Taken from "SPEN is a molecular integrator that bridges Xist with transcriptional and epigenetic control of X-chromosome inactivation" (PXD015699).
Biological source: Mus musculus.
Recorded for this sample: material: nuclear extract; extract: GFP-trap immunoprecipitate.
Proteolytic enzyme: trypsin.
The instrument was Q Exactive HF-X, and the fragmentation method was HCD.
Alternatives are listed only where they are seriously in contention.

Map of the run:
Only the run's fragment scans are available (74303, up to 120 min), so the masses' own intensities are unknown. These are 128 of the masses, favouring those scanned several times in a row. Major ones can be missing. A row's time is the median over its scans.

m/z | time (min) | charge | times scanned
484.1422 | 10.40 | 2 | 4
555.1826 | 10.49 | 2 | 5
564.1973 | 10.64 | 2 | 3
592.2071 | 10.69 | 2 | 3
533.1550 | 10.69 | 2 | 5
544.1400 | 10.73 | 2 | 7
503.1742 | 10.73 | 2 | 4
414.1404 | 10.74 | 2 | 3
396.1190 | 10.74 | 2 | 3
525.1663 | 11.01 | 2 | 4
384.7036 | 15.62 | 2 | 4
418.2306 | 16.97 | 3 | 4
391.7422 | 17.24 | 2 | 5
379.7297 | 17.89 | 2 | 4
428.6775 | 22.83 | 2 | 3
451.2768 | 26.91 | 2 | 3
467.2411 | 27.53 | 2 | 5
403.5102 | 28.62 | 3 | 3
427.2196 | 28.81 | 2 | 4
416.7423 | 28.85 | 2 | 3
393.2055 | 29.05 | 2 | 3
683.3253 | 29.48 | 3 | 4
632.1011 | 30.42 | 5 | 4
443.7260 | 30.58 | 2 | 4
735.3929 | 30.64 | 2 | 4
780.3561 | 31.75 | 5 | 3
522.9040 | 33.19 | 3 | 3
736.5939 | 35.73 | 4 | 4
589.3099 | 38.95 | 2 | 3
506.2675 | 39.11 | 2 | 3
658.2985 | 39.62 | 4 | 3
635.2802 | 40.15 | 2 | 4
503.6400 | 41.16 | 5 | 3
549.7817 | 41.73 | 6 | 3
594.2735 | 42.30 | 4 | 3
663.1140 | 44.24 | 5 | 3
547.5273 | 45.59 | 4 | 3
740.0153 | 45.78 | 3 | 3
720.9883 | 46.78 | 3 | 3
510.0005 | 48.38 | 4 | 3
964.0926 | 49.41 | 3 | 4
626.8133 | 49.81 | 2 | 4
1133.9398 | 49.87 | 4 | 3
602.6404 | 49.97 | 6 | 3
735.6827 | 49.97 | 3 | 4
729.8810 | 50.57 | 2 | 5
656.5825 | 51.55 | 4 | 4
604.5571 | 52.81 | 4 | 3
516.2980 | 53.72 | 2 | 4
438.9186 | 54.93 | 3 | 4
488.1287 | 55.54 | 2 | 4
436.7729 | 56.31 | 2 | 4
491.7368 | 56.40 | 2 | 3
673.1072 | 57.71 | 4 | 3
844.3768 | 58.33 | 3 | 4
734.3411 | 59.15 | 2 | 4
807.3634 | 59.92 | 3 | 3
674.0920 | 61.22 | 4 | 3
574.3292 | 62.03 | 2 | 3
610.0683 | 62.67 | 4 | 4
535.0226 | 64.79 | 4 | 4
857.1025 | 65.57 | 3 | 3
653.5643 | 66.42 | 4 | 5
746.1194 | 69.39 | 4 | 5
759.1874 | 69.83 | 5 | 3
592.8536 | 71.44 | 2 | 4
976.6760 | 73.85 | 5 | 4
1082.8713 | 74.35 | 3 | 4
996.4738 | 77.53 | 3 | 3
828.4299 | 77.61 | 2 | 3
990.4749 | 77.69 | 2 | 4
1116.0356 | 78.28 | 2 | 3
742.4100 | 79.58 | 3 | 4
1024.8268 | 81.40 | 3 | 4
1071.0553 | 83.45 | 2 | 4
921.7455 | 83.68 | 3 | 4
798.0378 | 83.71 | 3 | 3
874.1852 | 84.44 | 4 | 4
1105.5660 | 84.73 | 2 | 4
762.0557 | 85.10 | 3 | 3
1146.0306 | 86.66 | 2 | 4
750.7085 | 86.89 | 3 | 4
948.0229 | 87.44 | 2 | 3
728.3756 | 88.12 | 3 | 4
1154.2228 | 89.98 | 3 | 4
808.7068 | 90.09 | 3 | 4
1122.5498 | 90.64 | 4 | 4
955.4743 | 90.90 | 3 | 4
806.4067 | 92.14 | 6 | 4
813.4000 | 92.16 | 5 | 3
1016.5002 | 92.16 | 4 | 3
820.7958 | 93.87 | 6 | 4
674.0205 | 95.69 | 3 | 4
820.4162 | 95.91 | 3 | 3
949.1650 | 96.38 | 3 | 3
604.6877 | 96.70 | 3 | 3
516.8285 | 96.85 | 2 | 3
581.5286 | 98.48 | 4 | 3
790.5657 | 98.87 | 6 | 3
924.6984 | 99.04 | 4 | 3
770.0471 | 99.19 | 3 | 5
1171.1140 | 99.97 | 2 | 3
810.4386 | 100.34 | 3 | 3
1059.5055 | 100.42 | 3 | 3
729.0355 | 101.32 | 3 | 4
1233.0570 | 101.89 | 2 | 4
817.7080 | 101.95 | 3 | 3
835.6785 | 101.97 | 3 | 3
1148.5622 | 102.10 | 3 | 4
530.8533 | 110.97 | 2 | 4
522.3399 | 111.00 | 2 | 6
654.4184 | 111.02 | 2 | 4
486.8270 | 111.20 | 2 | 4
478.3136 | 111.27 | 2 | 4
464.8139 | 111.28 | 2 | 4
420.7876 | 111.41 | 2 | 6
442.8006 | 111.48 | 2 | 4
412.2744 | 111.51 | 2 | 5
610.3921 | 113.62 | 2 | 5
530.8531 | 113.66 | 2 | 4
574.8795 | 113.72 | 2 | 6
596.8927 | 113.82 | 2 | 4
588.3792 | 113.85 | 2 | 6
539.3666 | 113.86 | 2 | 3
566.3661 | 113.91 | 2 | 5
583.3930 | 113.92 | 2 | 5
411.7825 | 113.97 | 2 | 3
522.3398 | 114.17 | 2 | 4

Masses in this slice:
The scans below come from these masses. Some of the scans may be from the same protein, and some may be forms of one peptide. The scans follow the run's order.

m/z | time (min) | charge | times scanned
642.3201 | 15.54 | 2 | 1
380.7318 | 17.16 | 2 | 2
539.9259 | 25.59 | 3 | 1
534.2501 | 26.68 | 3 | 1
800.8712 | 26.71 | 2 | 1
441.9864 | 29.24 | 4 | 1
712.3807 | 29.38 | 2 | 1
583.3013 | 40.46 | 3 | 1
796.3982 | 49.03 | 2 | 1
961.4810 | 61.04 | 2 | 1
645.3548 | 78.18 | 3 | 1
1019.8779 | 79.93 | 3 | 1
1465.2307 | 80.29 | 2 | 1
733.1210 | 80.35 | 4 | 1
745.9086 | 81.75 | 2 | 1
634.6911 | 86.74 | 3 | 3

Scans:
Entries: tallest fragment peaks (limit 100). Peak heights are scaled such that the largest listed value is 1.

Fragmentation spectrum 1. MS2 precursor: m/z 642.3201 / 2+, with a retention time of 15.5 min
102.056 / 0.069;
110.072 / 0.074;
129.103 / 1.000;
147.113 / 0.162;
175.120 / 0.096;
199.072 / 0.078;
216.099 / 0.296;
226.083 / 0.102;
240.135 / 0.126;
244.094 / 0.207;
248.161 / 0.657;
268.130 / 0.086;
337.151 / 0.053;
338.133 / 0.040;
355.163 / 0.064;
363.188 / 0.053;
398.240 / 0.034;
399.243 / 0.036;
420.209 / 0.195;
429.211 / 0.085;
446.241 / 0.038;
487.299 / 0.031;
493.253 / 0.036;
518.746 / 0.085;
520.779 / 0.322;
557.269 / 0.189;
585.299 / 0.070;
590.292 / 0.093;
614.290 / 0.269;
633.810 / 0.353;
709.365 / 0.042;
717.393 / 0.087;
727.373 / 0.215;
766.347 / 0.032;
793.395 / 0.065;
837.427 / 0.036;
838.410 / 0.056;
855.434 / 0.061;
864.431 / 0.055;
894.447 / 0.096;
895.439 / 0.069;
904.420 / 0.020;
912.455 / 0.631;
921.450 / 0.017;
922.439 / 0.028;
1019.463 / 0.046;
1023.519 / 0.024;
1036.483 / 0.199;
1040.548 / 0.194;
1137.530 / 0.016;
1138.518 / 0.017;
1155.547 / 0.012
Top candidate: NEKGQLGHGDTK (confident, 99%)
Source protein: Protein RCC2 (Rcc2, Q8BK67)
Marked peaks: 102.056: imm E; 110.072: imm H; 129.103: y1-18; 147.113: y1; 216.099: a2; 226.083: b2-18; 244.094: b2; 248.161: y2; 355.163: b3-17; 363.188: y3; 420.209: y4; 429.211: b4; 518.746: b10^2; 520.779: y10^2; 557.269: b5; 585.299: y11^2; 614.290: y6; 633.810: precursor-17^2; 709.365: b7-18; 727.373: b7; 837.427: y8-18; 838.410: y8-17; 855.434: y8; 864.431: b8; 894.447: y9-18; 904.420: b9-17; 912.455: y9; 921.450: b9; 1019.463: b10-17; 1023.519: y10-17; 1036.483: b10; 1040.548: y10; 1137.530: b11

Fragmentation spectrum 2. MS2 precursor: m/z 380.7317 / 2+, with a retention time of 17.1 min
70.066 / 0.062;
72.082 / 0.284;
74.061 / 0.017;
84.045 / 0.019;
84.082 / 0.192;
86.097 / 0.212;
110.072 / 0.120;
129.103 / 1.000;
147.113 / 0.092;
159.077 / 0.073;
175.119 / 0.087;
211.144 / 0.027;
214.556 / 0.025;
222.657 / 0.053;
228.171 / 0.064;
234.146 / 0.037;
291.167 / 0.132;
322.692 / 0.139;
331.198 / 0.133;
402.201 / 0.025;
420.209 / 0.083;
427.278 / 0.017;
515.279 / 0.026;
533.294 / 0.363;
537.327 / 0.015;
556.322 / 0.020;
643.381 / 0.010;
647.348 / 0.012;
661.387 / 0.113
Top candidate: VKLEGSK (confident, 99%)
Source protein: Protein RCC2 (Rcc2, Q8BK67)
Marked peaks: 72.082: imm V; 84.045: imm E-18; 84.082: imm K-17; 86.097: imm L/I; 129.103: y1-18; 147.113: y1; 211.144: b2-17; 228.171: b2; 234.146: y2; 291.167: y3; 331.198: y6^2; 402.201: y4-18; 420.209: y4; 515.279: y5-18; 533.294: y5; 643.381: y6-18; 661.387: y6

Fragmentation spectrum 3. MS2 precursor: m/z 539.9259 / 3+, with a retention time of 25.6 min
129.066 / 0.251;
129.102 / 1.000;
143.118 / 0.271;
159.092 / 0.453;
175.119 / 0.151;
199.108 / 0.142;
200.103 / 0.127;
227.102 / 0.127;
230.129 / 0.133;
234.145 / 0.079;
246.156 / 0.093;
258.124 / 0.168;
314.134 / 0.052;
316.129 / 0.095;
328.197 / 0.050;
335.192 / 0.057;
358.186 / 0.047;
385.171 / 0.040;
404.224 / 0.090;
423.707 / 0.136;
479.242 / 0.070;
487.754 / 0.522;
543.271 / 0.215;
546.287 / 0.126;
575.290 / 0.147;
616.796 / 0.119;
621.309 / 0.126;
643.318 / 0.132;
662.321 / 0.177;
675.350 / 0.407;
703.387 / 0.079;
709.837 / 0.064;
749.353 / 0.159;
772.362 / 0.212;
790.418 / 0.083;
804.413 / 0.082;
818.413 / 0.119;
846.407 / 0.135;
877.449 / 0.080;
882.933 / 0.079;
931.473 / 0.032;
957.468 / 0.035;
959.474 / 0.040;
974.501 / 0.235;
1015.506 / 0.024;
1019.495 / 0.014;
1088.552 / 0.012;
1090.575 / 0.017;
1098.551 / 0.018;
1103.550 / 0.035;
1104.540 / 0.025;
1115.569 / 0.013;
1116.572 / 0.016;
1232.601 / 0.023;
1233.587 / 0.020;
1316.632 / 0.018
Top candidate: KGAAWEEPSSGNGTAR (confident, 99%)
Source protein: Protein RCC2 (Rcc2, Q8BK67)
Marked peaks: 159.092: imm W; 175.119: y1; 200.103: int GAA; 246.156: y2; 314.134: int EPS; 328.197: b4; 404.224: y4; 423.707: y9^2; 575.290: y6; 643.318: b6; 662.321: y7; 749.353: y8; 772.362: b7; 846.407: y9

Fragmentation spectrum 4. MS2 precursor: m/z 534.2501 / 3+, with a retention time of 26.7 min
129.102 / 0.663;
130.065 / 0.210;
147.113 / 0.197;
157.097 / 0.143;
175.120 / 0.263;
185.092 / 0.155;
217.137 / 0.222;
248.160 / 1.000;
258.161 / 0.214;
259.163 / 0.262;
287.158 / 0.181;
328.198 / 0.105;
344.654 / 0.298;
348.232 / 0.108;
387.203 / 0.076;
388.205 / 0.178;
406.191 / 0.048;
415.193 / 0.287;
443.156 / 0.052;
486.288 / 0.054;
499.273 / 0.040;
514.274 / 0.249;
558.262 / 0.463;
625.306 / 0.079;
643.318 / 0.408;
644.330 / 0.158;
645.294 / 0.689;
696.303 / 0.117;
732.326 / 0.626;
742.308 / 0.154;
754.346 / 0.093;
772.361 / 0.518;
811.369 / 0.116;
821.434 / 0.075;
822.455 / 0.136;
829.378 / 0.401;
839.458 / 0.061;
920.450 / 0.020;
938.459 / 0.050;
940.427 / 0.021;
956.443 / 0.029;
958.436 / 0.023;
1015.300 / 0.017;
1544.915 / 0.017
Compared with scan 3, this peptide measures about 17.03 Da lighter. The peaks in common include that scan's b4, b6, b7 and y1. Shifted by that mass, divided by the ion's charge: scan 3's y6 to 558.262, y7 to 645.294, y8 to 732.326, y9 to 829.378, y9^2 to 415.193.
Top candidate: KGAAWEEPSSGN[Ammonia-loss]GTAR (possible, 55%)
Source protein: Protein RCC2 (Rcc2, Q8BK67), if the peptide is right
Marked peaks: 157.097: int PS-28; 175.120: y1; 185.092: int PS; 328.198: b4; 406.191: y9-18^2; 415.193: y9^2; 514.274: b5; 558.262: y6; 625.306: b6-18; 643.318: b6; 645.294: y7; 732.326: y8; 754.346: b7-18; 772.361: b7; 811.369: y9-18; 829.378: y9; 956.443: b9

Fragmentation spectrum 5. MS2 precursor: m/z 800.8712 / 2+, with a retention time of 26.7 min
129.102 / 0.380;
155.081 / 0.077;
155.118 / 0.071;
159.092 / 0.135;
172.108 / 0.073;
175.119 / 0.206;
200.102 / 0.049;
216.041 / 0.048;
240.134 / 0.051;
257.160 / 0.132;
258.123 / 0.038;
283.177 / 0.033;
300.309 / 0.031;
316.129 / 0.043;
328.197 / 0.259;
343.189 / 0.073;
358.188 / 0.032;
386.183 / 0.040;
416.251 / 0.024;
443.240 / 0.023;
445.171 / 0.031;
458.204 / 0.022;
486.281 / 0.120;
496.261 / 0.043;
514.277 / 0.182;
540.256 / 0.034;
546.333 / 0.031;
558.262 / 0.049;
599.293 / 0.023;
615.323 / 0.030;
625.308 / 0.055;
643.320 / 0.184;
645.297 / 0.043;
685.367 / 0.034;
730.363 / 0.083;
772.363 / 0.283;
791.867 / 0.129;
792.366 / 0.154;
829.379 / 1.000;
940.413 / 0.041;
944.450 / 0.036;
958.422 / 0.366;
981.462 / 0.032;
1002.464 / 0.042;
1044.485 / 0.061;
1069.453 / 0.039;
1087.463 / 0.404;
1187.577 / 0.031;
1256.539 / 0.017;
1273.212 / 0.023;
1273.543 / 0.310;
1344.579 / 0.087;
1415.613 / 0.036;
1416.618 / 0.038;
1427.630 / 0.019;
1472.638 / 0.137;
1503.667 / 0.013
Relative to scan 3, the neutral mass is about 17.03 Da lighter. Recurring here: that scan's b4, b6, b7 and y1. Moved by the same mass: that scan's y6 to 558.262, y7 to 645.297, y9 to 829.379.
Top candidate: KGAAWEEPSSGN[Ammonia-loss]GTAR (likely, 70%)
Source protein: Protein RCC2 (Rcc2, Q8BK67), if the peptide is right
Marked peaks: 159.092: imm W; 175.119: y1; 200.102: int GAA; 240.134: b3-17; 257.160: b3; 258.123: int AW; 316.129: int WE; 328.197: b4; 386.183: int GAAW; 445.171: int WEE; 458.204: int AAWE; 486.281: a5; 496.261: b5-18; 514.277: b5; 540.256: y6-18; 558.262: y6; 615.323: a6; 625.308: b6-18; 643.320: b6; 645.297: y7; 772.363: b7; 791.867: precursor-18^2; 792.366: precursor-18^2+i; 829.379: y9; 940.413: y10-18; 958.422: y10; 1069.453: y11-18; 1087.463: y11; 1273.543: y12; 1344.579: y13; 1415.613: y14; 1416.618: y14+i; 1472.638: y15

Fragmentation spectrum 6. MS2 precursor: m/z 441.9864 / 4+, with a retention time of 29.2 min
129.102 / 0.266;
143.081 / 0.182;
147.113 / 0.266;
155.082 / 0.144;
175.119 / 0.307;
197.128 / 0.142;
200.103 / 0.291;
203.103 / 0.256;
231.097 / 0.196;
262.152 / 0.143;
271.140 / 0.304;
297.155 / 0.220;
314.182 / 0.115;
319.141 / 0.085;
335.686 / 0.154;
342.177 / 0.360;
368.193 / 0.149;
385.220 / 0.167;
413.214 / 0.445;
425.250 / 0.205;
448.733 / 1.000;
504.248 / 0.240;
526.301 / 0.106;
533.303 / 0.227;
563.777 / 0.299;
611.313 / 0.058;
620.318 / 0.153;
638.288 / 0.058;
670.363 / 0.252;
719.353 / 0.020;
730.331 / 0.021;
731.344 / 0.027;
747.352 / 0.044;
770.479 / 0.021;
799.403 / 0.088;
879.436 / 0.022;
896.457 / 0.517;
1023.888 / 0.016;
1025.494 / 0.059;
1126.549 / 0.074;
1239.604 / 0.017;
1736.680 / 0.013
Top candidate: AAGAAAIITEPEHTKER (confident, 99%)
Source protein: Protein RCC2 (Rcc2, Q8BK67)
Marked peaks: 143.081: b2; 175.119: y1; 200.103: b3; 203.103: int TE-28; 231.097: int TE; 271.140: b4; 314.182: a5; 335.686: y5^2; 342.177: b5; 385.220: a6; 413.214: b6; 448.733: y7^2; 504.248: y8-18^2; 526.301: b7; 533.303: y4; 563.777: y9^2; 611.313: y10-18^2; 620.318: y10^2; 670.363: y5; 799.403: y6; 879.436: y7-17; 896.457: y7; 1025.494: y8; 1126.549: y9

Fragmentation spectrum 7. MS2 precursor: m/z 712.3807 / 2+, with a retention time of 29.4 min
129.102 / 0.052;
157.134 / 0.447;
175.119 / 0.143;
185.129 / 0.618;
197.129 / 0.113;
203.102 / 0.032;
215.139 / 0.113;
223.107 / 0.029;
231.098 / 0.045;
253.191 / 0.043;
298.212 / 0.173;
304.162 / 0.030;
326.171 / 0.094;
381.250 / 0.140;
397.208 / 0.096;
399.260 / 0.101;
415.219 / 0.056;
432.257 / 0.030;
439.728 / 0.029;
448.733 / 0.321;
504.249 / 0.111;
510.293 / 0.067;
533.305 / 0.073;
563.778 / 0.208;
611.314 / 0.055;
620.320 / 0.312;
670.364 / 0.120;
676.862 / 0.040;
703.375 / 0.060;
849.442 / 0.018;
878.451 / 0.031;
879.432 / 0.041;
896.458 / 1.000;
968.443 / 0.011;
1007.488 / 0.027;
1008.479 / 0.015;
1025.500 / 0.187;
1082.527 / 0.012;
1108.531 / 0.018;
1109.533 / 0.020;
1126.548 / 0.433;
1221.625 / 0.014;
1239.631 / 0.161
Against scan 6, this peptide measures about 341.17 Da lighter. The peaks in common include that scan's y4, y5, y7, y7^2, y8, y9, y9^2 and y10^2. Moved by the same mass: that scan's b7 to 185.129 (b2 here).
Top candidate: AIITEPEHTKER (confident, 99%)
Source protein: Protein RCC2 (Rcc2, Q8BK67)
Marked peaks: 157.134: a2; 175.119: y1; 185.129: b2; 197.129: int IT-18; 203.102: int TE-28; 215.139: int IT; 231.098: int TE; 298.212: b3; 304.162: y2; 381.250: b4-18; 399.260: b4; 432.257: y3; 439.728: y7-18^2; 448.733: y7^2; 504.249: y8-18^2; 510.293: b5-18; 533.305: y4; 563.778: y9^2; 611.314: y10-18^2; 620.320: y10^2; 670.364: y5; 676.862: y11^2; 703.375: precursor-18^2; 878.451: y7-18; 879.432: y7-17; 896.458: y7; 1007.488: y8-18; 1008.479: y8-17; 1025.500: y8; 1108.531: y9-18; 1109.533: y9-18+i; 1126.548: y9; 1221.625: y10-18; 1239.631: y10

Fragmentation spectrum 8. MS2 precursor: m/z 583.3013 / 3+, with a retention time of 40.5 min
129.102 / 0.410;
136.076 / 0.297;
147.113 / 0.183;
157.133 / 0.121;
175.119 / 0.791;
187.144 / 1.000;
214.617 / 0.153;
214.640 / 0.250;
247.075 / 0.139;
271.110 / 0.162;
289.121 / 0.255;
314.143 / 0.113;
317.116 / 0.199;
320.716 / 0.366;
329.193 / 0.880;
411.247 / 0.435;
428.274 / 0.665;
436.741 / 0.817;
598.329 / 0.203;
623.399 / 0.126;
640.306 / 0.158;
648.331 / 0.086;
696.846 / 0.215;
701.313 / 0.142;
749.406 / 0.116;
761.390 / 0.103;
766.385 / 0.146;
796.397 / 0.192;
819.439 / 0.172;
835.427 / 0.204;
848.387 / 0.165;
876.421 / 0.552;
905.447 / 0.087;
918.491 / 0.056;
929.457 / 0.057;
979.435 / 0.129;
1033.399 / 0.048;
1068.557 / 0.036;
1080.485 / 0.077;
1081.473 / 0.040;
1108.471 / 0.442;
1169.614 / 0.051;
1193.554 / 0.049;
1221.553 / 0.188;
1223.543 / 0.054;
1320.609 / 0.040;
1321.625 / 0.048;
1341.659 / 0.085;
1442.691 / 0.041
Top candidate: AQRIEYDCELVPRR (confident, 99%)
Source protein: Protein RCC2 (Rcc2, Q8BK67)
Marked peaks: 136.076: imm Y; 175.119: y1; 214.640: y3^2; 320.716: y5^2; 411.247: y3-17; 428.274: y3; 436.741: y7^2; 598.329: b5; 623.399: y5-17; 640.306: y10^2; 696.846: y11^2; 761.390: b6; 766.385: y12-17^2; 876.421: b7; 979.435: b8; 1108.471: b9; 1193.554: a10; 1221.553: b10

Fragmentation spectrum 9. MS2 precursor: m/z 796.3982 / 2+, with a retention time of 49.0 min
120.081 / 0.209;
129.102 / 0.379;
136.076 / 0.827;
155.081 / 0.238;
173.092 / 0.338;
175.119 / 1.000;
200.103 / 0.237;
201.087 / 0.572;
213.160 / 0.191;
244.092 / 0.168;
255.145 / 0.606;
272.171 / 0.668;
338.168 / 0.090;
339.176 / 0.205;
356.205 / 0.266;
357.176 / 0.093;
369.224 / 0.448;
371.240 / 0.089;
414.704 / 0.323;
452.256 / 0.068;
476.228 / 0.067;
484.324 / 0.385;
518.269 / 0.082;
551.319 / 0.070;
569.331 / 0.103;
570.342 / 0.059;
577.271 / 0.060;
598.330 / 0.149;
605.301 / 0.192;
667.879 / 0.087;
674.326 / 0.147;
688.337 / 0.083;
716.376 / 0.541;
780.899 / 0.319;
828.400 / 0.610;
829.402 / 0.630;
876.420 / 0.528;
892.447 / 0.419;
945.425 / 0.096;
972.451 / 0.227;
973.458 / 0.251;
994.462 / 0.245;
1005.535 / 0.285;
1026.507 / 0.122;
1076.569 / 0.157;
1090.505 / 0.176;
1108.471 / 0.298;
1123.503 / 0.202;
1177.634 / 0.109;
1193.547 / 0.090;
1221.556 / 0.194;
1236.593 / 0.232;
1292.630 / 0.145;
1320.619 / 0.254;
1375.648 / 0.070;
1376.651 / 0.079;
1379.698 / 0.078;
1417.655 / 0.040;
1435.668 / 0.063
Compared with scan 8, this peptide measures about 156.10 Da lighter. Recurring here: scan 8's b5, b7, b9, b10 and y1. Moved by the same mass: that scan's y3 to 272.171 (y2 here).
Top candidate: AQRIEYDCELVPR (confident, 99%)
Source protein: Protein RCC2 (Rcc2, Q8BK67)
Marked peaks: 136.076: imm Y; 175.119: y1; 200.103: b2; 255.145: y2-17; 272.171: y2; 339.176: b3-17; 356.205: b3; 371.240: y3; 484.324: y4; 598.330: b5; 688.337: y11-17^2; 716.376: y6; 876.420: b7; 994.462: y8; 1108.471: b9; 1123.503: y9; 1221.556: b10; 1236.593: y10; 1292.630: a11; 1320.619: b11
Likely interfering peptide: VLTTTALSTVSSGAQR [z=2] - 213.160: b2; 518.269: y5; 605.301: y6; 892.447: y9; 1005.535: y10; 1076.569: y11

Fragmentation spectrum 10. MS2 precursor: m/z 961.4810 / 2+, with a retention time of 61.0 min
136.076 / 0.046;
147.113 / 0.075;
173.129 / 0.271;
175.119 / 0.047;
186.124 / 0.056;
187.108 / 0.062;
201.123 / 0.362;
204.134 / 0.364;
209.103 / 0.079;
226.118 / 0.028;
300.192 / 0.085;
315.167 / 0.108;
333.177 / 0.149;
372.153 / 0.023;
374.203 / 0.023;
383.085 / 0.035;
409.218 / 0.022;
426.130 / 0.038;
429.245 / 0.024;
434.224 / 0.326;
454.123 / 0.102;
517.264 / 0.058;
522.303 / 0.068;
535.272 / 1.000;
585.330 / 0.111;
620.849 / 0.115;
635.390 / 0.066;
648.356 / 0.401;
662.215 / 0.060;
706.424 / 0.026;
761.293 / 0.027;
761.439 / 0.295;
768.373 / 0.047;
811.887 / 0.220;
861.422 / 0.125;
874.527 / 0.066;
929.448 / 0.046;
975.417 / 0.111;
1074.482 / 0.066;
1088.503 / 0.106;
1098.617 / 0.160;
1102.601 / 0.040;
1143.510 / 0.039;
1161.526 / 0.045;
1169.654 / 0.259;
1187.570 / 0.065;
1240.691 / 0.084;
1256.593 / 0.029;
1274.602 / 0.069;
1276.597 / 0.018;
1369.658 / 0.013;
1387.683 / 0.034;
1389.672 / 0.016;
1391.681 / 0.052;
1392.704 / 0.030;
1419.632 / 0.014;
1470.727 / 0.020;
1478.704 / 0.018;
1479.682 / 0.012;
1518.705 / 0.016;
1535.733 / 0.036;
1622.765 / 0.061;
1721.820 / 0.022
Top candidate: TVVSGSC[Trioxidation]AAHSLLITTEGK (probable, 90%)
Source protein: Protein RCC2 (Rcc2, Q8BK67)
Marked peaks: 147.113: y1; 173.129: a2; 186.124: y2-18; 187.108: y2-17; 201.123: b2; 204.134: y2; 209.103: int AH; 300.192: b3; 315.167: y3-18; 333.177: y3; 383.085: int SGSC[Trioxidation]; 409.218: int AHSL; 434.224: y4; 517.264: y5-18; 535.272: y5; 585.330: y11^2; 620.849: y12^2; 648.356: y6; 761.439: y7; 768.373: y15^2; 811.887: y16^2; 861.422: y17^2; 874.527: y8; 1098.617: y10; 1143.510: b12-18; 1161.526: b12; 1169.654: y11; 1240.691: y12; 1256.593: b13-18; 1274.602: b13; 1387.683: b14; 1391.681: y13; 1470.727: b15-18; 1478.704: y14; 1518.705: y15-17; 1535.733: y15; 1622.765: y16

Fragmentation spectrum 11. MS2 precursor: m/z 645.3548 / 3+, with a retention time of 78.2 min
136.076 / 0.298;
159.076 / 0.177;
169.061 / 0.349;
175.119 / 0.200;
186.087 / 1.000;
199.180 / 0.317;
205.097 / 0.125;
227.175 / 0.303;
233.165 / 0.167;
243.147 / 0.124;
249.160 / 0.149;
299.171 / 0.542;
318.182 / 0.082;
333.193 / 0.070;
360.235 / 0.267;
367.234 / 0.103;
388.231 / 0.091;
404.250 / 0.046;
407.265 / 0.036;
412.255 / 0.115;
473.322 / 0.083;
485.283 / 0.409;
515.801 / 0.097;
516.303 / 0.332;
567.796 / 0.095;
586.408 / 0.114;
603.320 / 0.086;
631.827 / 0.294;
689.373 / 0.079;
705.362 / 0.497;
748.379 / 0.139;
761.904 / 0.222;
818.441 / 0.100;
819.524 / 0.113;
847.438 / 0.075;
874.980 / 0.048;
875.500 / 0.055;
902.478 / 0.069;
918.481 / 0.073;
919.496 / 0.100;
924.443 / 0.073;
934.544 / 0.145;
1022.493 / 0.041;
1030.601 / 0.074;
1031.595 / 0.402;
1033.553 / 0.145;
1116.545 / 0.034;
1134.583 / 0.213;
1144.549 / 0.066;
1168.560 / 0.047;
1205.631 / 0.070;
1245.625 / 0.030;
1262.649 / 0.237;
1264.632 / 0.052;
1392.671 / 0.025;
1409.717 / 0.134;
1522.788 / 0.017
Top candidate: GQLLIFGATNW[Dioxidation]DLIGRK (probable, 90%)
Source protein: Protein RCC2 (Rcc2, Q8BK67)
Marked peaks: 169.061: b2-17; 186.087: b2; 199.180: int LL-28; 205.097: int FG; 227.175: int LL; 299.171: b3; 318.182: int IFG; 360.235: y3; 412.255: b4; 473.322: y4; 567.796: y9^2; 586.408: y5; 603.320: y10^2; 631.827: y11^2; 705.362: y12^2; 761.904: y13^2; 818.441: y14^2; 874.980: y15^2; 902.478: y7-17; 919.496: y7; 1033.553: y8; 1134.583: y9; 1205.631: y10; 1245.625: y11-17; 1262.649: y11; 1392.671: y12-17; 1409.717: y12; 1522.788: y13

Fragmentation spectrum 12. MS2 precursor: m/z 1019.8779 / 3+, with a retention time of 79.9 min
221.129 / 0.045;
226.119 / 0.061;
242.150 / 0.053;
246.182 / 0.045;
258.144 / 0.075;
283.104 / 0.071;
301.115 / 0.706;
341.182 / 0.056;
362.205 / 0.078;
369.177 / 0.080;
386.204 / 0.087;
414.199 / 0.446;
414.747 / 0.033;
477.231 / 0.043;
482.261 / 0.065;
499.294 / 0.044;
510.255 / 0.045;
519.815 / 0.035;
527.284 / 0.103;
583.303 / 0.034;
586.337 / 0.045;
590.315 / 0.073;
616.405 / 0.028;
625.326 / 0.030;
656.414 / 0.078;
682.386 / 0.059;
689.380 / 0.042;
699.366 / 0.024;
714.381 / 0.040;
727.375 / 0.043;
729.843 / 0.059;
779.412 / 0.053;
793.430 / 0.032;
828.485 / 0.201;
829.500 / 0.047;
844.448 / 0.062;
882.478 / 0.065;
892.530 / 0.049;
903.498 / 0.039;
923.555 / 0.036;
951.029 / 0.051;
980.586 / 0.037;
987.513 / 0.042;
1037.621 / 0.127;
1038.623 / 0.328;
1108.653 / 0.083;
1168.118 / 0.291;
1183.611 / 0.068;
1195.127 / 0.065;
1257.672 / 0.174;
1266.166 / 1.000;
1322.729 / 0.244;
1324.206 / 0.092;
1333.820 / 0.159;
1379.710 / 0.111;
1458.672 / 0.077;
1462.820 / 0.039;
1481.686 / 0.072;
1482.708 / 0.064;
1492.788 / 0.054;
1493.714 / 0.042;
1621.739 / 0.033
Top candidate: DGQILPVPNVVVRDVACGANHTLVLDSQK (probable, 90%)
Source protein: Protein RCC2 (Rcc2, Q8BK67)
Marked peaks: 242.150: int QI; 258.144: y2-17; 283.104: b3-18; 301.115: b3; 362.205: y3; 386.204: a4; 414.199: b4; 477.231: y4; 510.255: b5-17; 527.284: b5; 590.315: y5; 689.380: y6; 1168.118: y22^2; 1257.672: y24-17^2; 1266.166: y24^2; 1322.729: y25^2

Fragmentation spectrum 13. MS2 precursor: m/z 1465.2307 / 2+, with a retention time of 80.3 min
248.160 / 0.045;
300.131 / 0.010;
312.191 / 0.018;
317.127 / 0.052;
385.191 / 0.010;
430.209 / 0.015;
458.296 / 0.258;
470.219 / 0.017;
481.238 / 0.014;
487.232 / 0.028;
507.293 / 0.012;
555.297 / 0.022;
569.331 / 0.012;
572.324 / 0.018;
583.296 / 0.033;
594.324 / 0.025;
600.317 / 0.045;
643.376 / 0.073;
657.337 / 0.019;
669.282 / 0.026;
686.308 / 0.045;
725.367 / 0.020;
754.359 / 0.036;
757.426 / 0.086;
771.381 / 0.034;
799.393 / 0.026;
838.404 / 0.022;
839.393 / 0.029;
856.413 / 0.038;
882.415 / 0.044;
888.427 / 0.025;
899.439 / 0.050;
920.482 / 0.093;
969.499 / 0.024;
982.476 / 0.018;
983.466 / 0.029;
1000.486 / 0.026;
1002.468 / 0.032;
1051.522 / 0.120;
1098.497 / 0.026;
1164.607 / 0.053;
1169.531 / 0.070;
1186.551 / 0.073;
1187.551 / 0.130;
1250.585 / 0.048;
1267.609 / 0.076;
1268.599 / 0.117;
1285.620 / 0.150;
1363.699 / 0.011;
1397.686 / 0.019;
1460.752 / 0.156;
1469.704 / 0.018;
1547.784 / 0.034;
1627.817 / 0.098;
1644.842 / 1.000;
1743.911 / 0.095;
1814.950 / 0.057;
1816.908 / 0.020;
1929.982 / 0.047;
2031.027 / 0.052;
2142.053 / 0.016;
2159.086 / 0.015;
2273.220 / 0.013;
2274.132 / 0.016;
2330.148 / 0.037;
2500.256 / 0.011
Top candidate: MGQLGLGNQTDAVPSPAQIMYNGQPITK (confident, 99%)
Source protein: Protein RCC2 (Rcc2, Q8BK67)
Marked peaks: 248.160: y2; 300.131: int GNQ; 312.191: int PIT; 317.127: b3; 430.209: b4; 458.296: y4; 481.238: int PSPAQ; 487.232: b5; 569.331: y5-17; 572.324: a6; 583.296: b6-17; 594.324: int PSPAQI; 600.317: b6; 643.376: y6; 657.337: b7; 754.359: b8-17; 757.426: y7; 771.381: b8; 882.415: b9-17; 899.439: b9; 920.482: y8; 982.476: b10-18; 983.466: b10-17; 1000.486: b10; 1051.522: y9; 1098.497: b11-17; 1164.607: y10; 1169.531: b12-17; 1186.551: b12; 1267.609: b13-18; 1268.599: b13-17; 1285.620: b13; 1363.699: y12; 1460.752: y13; 1469.704: b15; 1547.784: y14; 1627.817: y15-17; 1644.842: y15; 1743.911: y16; 1814.950: y17; 1929.982: y18; 2031.027: y19; 2142.053: y20-17; 2159.086: y20; 2330.148: y22; 2500.256: y24

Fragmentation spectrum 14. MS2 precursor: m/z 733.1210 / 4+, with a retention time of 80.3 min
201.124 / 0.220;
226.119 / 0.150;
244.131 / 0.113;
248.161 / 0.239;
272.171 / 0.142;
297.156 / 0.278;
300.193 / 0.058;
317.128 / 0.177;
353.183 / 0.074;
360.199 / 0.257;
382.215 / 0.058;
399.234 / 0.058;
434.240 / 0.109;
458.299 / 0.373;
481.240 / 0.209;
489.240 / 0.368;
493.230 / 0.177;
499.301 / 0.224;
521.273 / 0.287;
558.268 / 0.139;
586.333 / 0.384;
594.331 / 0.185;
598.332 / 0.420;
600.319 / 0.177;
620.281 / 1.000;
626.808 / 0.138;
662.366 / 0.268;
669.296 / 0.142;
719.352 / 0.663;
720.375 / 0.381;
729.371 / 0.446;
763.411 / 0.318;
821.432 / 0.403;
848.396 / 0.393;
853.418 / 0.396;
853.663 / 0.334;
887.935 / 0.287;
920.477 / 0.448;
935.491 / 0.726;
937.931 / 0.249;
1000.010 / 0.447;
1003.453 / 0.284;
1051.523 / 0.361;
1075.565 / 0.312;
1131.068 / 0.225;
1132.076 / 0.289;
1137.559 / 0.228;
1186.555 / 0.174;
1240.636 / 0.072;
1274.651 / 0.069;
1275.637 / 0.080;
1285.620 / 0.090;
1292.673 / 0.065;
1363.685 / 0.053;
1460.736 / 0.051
The same neutral mass as scan 13, in a different charge state and at about the same time. Recurring here: scan 13's b12, b13, y2, y4, y8, y9, y12 and y13.
Top candidate: MGQLGLGNQTDAVPSPAQIMYNGQPITK (probable, 90%)
Source protein: Protein RCC2 (Rcc2, Q8BK67)
Marked peaks: 248.161: y2; 317.128: b3; 458.299: y4; 600.319: b6; 920.477: y8; 1051.523: y9; 1186.555: b12; 1274.651: y11-18; 1275.637: y11-17; 1285.620: b13; 1292.673: y11; 1363.685: y12; 1460.736: y13

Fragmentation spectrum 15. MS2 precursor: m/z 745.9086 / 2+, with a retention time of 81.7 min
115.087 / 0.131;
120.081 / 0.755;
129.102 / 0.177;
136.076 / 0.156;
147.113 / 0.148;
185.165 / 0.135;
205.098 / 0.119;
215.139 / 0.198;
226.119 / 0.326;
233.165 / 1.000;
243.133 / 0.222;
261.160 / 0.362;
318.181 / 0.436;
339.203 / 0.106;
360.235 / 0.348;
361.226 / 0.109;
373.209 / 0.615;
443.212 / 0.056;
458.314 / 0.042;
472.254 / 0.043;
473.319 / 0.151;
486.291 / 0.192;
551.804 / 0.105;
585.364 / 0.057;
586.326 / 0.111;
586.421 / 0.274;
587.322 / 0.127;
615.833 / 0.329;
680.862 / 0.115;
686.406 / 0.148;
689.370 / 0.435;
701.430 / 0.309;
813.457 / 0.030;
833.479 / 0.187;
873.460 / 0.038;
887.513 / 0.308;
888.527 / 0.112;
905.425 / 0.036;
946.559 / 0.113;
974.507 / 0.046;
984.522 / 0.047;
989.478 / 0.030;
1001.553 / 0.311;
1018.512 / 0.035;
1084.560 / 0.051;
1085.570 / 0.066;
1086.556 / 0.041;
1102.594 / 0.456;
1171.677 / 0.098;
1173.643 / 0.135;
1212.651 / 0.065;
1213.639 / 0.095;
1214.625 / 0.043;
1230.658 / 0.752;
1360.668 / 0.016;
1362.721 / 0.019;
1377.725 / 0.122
Top candidate: IFGATNWDLIGRK (confident, 99%)
Source protein: Protein RCC2 (Rcc2, Q8BK67)
Marked peaks: 120.081: imm F; 129.102: y1-18; 147.113: y1; 205.098: int FG; 233.165: a2; 261.160: b2; 318.181: b3; 360.235: y3; 472.254: b5-18; 473.319: y4; 551.804: y9^2; 587.322: y10^2; 615.833: y11^2; 689.370: y12^2; 701.430: y6; 887.513: y7; 984.522: y8-17; 1001.553: y8; 1085.570: y9-17; 1102.594: y9; 1173.643: y10; 1212.651: y11-18; 1213.639: y11-17; 1230.658: y11; 1377.725: y12

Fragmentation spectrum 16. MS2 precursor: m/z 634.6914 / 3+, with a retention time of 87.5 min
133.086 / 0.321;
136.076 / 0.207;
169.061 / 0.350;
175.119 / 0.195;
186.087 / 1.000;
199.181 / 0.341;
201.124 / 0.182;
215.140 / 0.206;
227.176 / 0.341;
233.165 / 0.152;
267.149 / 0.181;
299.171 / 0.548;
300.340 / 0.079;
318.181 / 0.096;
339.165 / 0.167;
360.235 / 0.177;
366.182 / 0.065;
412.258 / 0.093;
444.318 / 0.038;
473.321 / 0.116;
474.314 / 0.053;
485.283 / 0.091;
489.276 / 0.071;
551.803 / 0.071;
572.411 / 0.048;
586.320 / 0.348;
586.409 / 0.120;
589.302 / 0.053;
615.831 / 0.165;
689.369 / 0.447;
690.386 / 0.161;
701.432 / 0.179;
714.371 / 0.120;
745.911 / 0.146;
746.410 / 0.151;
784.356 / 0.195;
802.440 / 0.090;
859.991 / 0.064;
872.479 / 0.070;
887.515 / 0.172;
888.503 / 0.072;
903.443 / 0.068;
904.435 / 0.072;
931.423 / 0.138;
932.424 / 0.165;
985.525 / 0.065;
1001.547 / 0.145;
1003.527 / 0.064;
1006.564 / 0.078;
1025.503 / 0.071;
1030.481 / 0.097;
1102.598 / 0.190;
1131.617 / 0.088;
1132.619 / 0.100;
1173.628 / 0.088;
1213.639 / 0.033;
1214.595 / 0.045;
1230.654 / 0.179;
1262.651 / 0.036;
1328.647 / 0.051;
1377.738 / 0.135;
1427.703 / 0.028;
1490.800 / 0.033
Against scan 11, this peptide measures about 31.99 Da lighter. Recurring here: scan 11's b2, b3, b4, y3, y4 and y5. Shifted by that mass, divided by the ion's charge: scan 11's y7 to 887.515, y8 to 1001.547, y9 to 1102.598, y9^2 to 551.803, y10 to 1173.628.
Top candidate: GQLLIFGATNWDLIGRK (confident, 99%)
Source protein: Protein RCC2 (Rcc2, Q8BK67)
Marked peaks: 169.061: b2-17; 186.087: b2; 199.181: int LL-28; 227.176: int LL; 299.171: b3; 318.181: int IFG; 360.235: y3; 412.258: b4; 473.321: y4; 551.803: y9^2; 586.409: y5; 615.831: y11^2; 689.369: y12^2; 701.432: y6; 745.911: y13^2; 746.410: y13^2+i; 802.440: y14^2; 887.515: y7; 1001.547: y8; 1102.598: y9; 1173.628: y10; 1213.639: y11-17; 1230.654: y11; 1377.738: y12; 1490.800: y13

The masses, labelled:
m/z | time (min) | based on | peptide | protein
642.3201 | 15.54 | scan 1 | NEKGQLGHGDTK | Rcc2
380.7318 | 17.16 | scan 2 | VKLEGSK | Rcc2
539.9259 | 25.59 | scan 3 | KGAAWEEPSSGNGTAR | Rcc2
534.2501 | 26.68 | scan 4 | KGAAWEEPSSGN[Ammonia-loss]GTAR (uncertain) | Rcc2, if the peptide is right
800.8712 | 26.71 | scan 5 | KGAAWEEPSSGN[Ammonia-loss]GTAR (uncertain) | Rcc2, if the peptide is right
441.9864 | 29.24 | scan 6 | AAGAAAIITEPEHTKER | Rcc2
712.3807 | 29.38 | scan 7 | AIITEPEHTKER | Rcc2
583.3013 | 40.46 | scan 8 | AQRIEYDCELVPRR | Rcc2
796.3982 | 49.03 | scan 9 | AQRIEYDCELVPR | Rcc2
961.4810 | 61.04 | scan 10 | TVVSGSC[Trioxidation]AAHSLLITTEGK | Rcc2
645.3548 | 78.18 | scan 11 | GQLLIFGATNW[Dioxidation]DLIGRK | Rcc2
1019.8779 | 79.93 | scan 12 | DGQILPVPNVVVRDVACGANHTLVLDSQK | Rcc2
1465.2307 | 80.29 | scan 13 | MGQLGLGNQTDAVPSPAQIMYNGQPITK | Rcc2
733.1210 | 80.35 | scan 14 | MGQLGLGNQTDAVPSPAQIMYNGQPITK | Rcc2
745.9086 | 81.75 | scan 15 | IFGATNWDLIGRK | Rcc2
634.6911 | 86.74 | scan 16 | GQLLIFGATNWDLIGRK | Rcc2

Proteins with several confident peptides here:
- Scans 1, 2, 3, 6, 7, 8, 9, 10, 11, 12, 13, 14, 15 and 16: 12 peptides of Protein RCC2 (Rcc2, Q8BK67). These scans cover residues 5-20, 76-99, 102-118, 150-168, 175-186, 229-256, 296-309 and 319-347 of its 520 residues. Scans 4 and 5 may belong here too.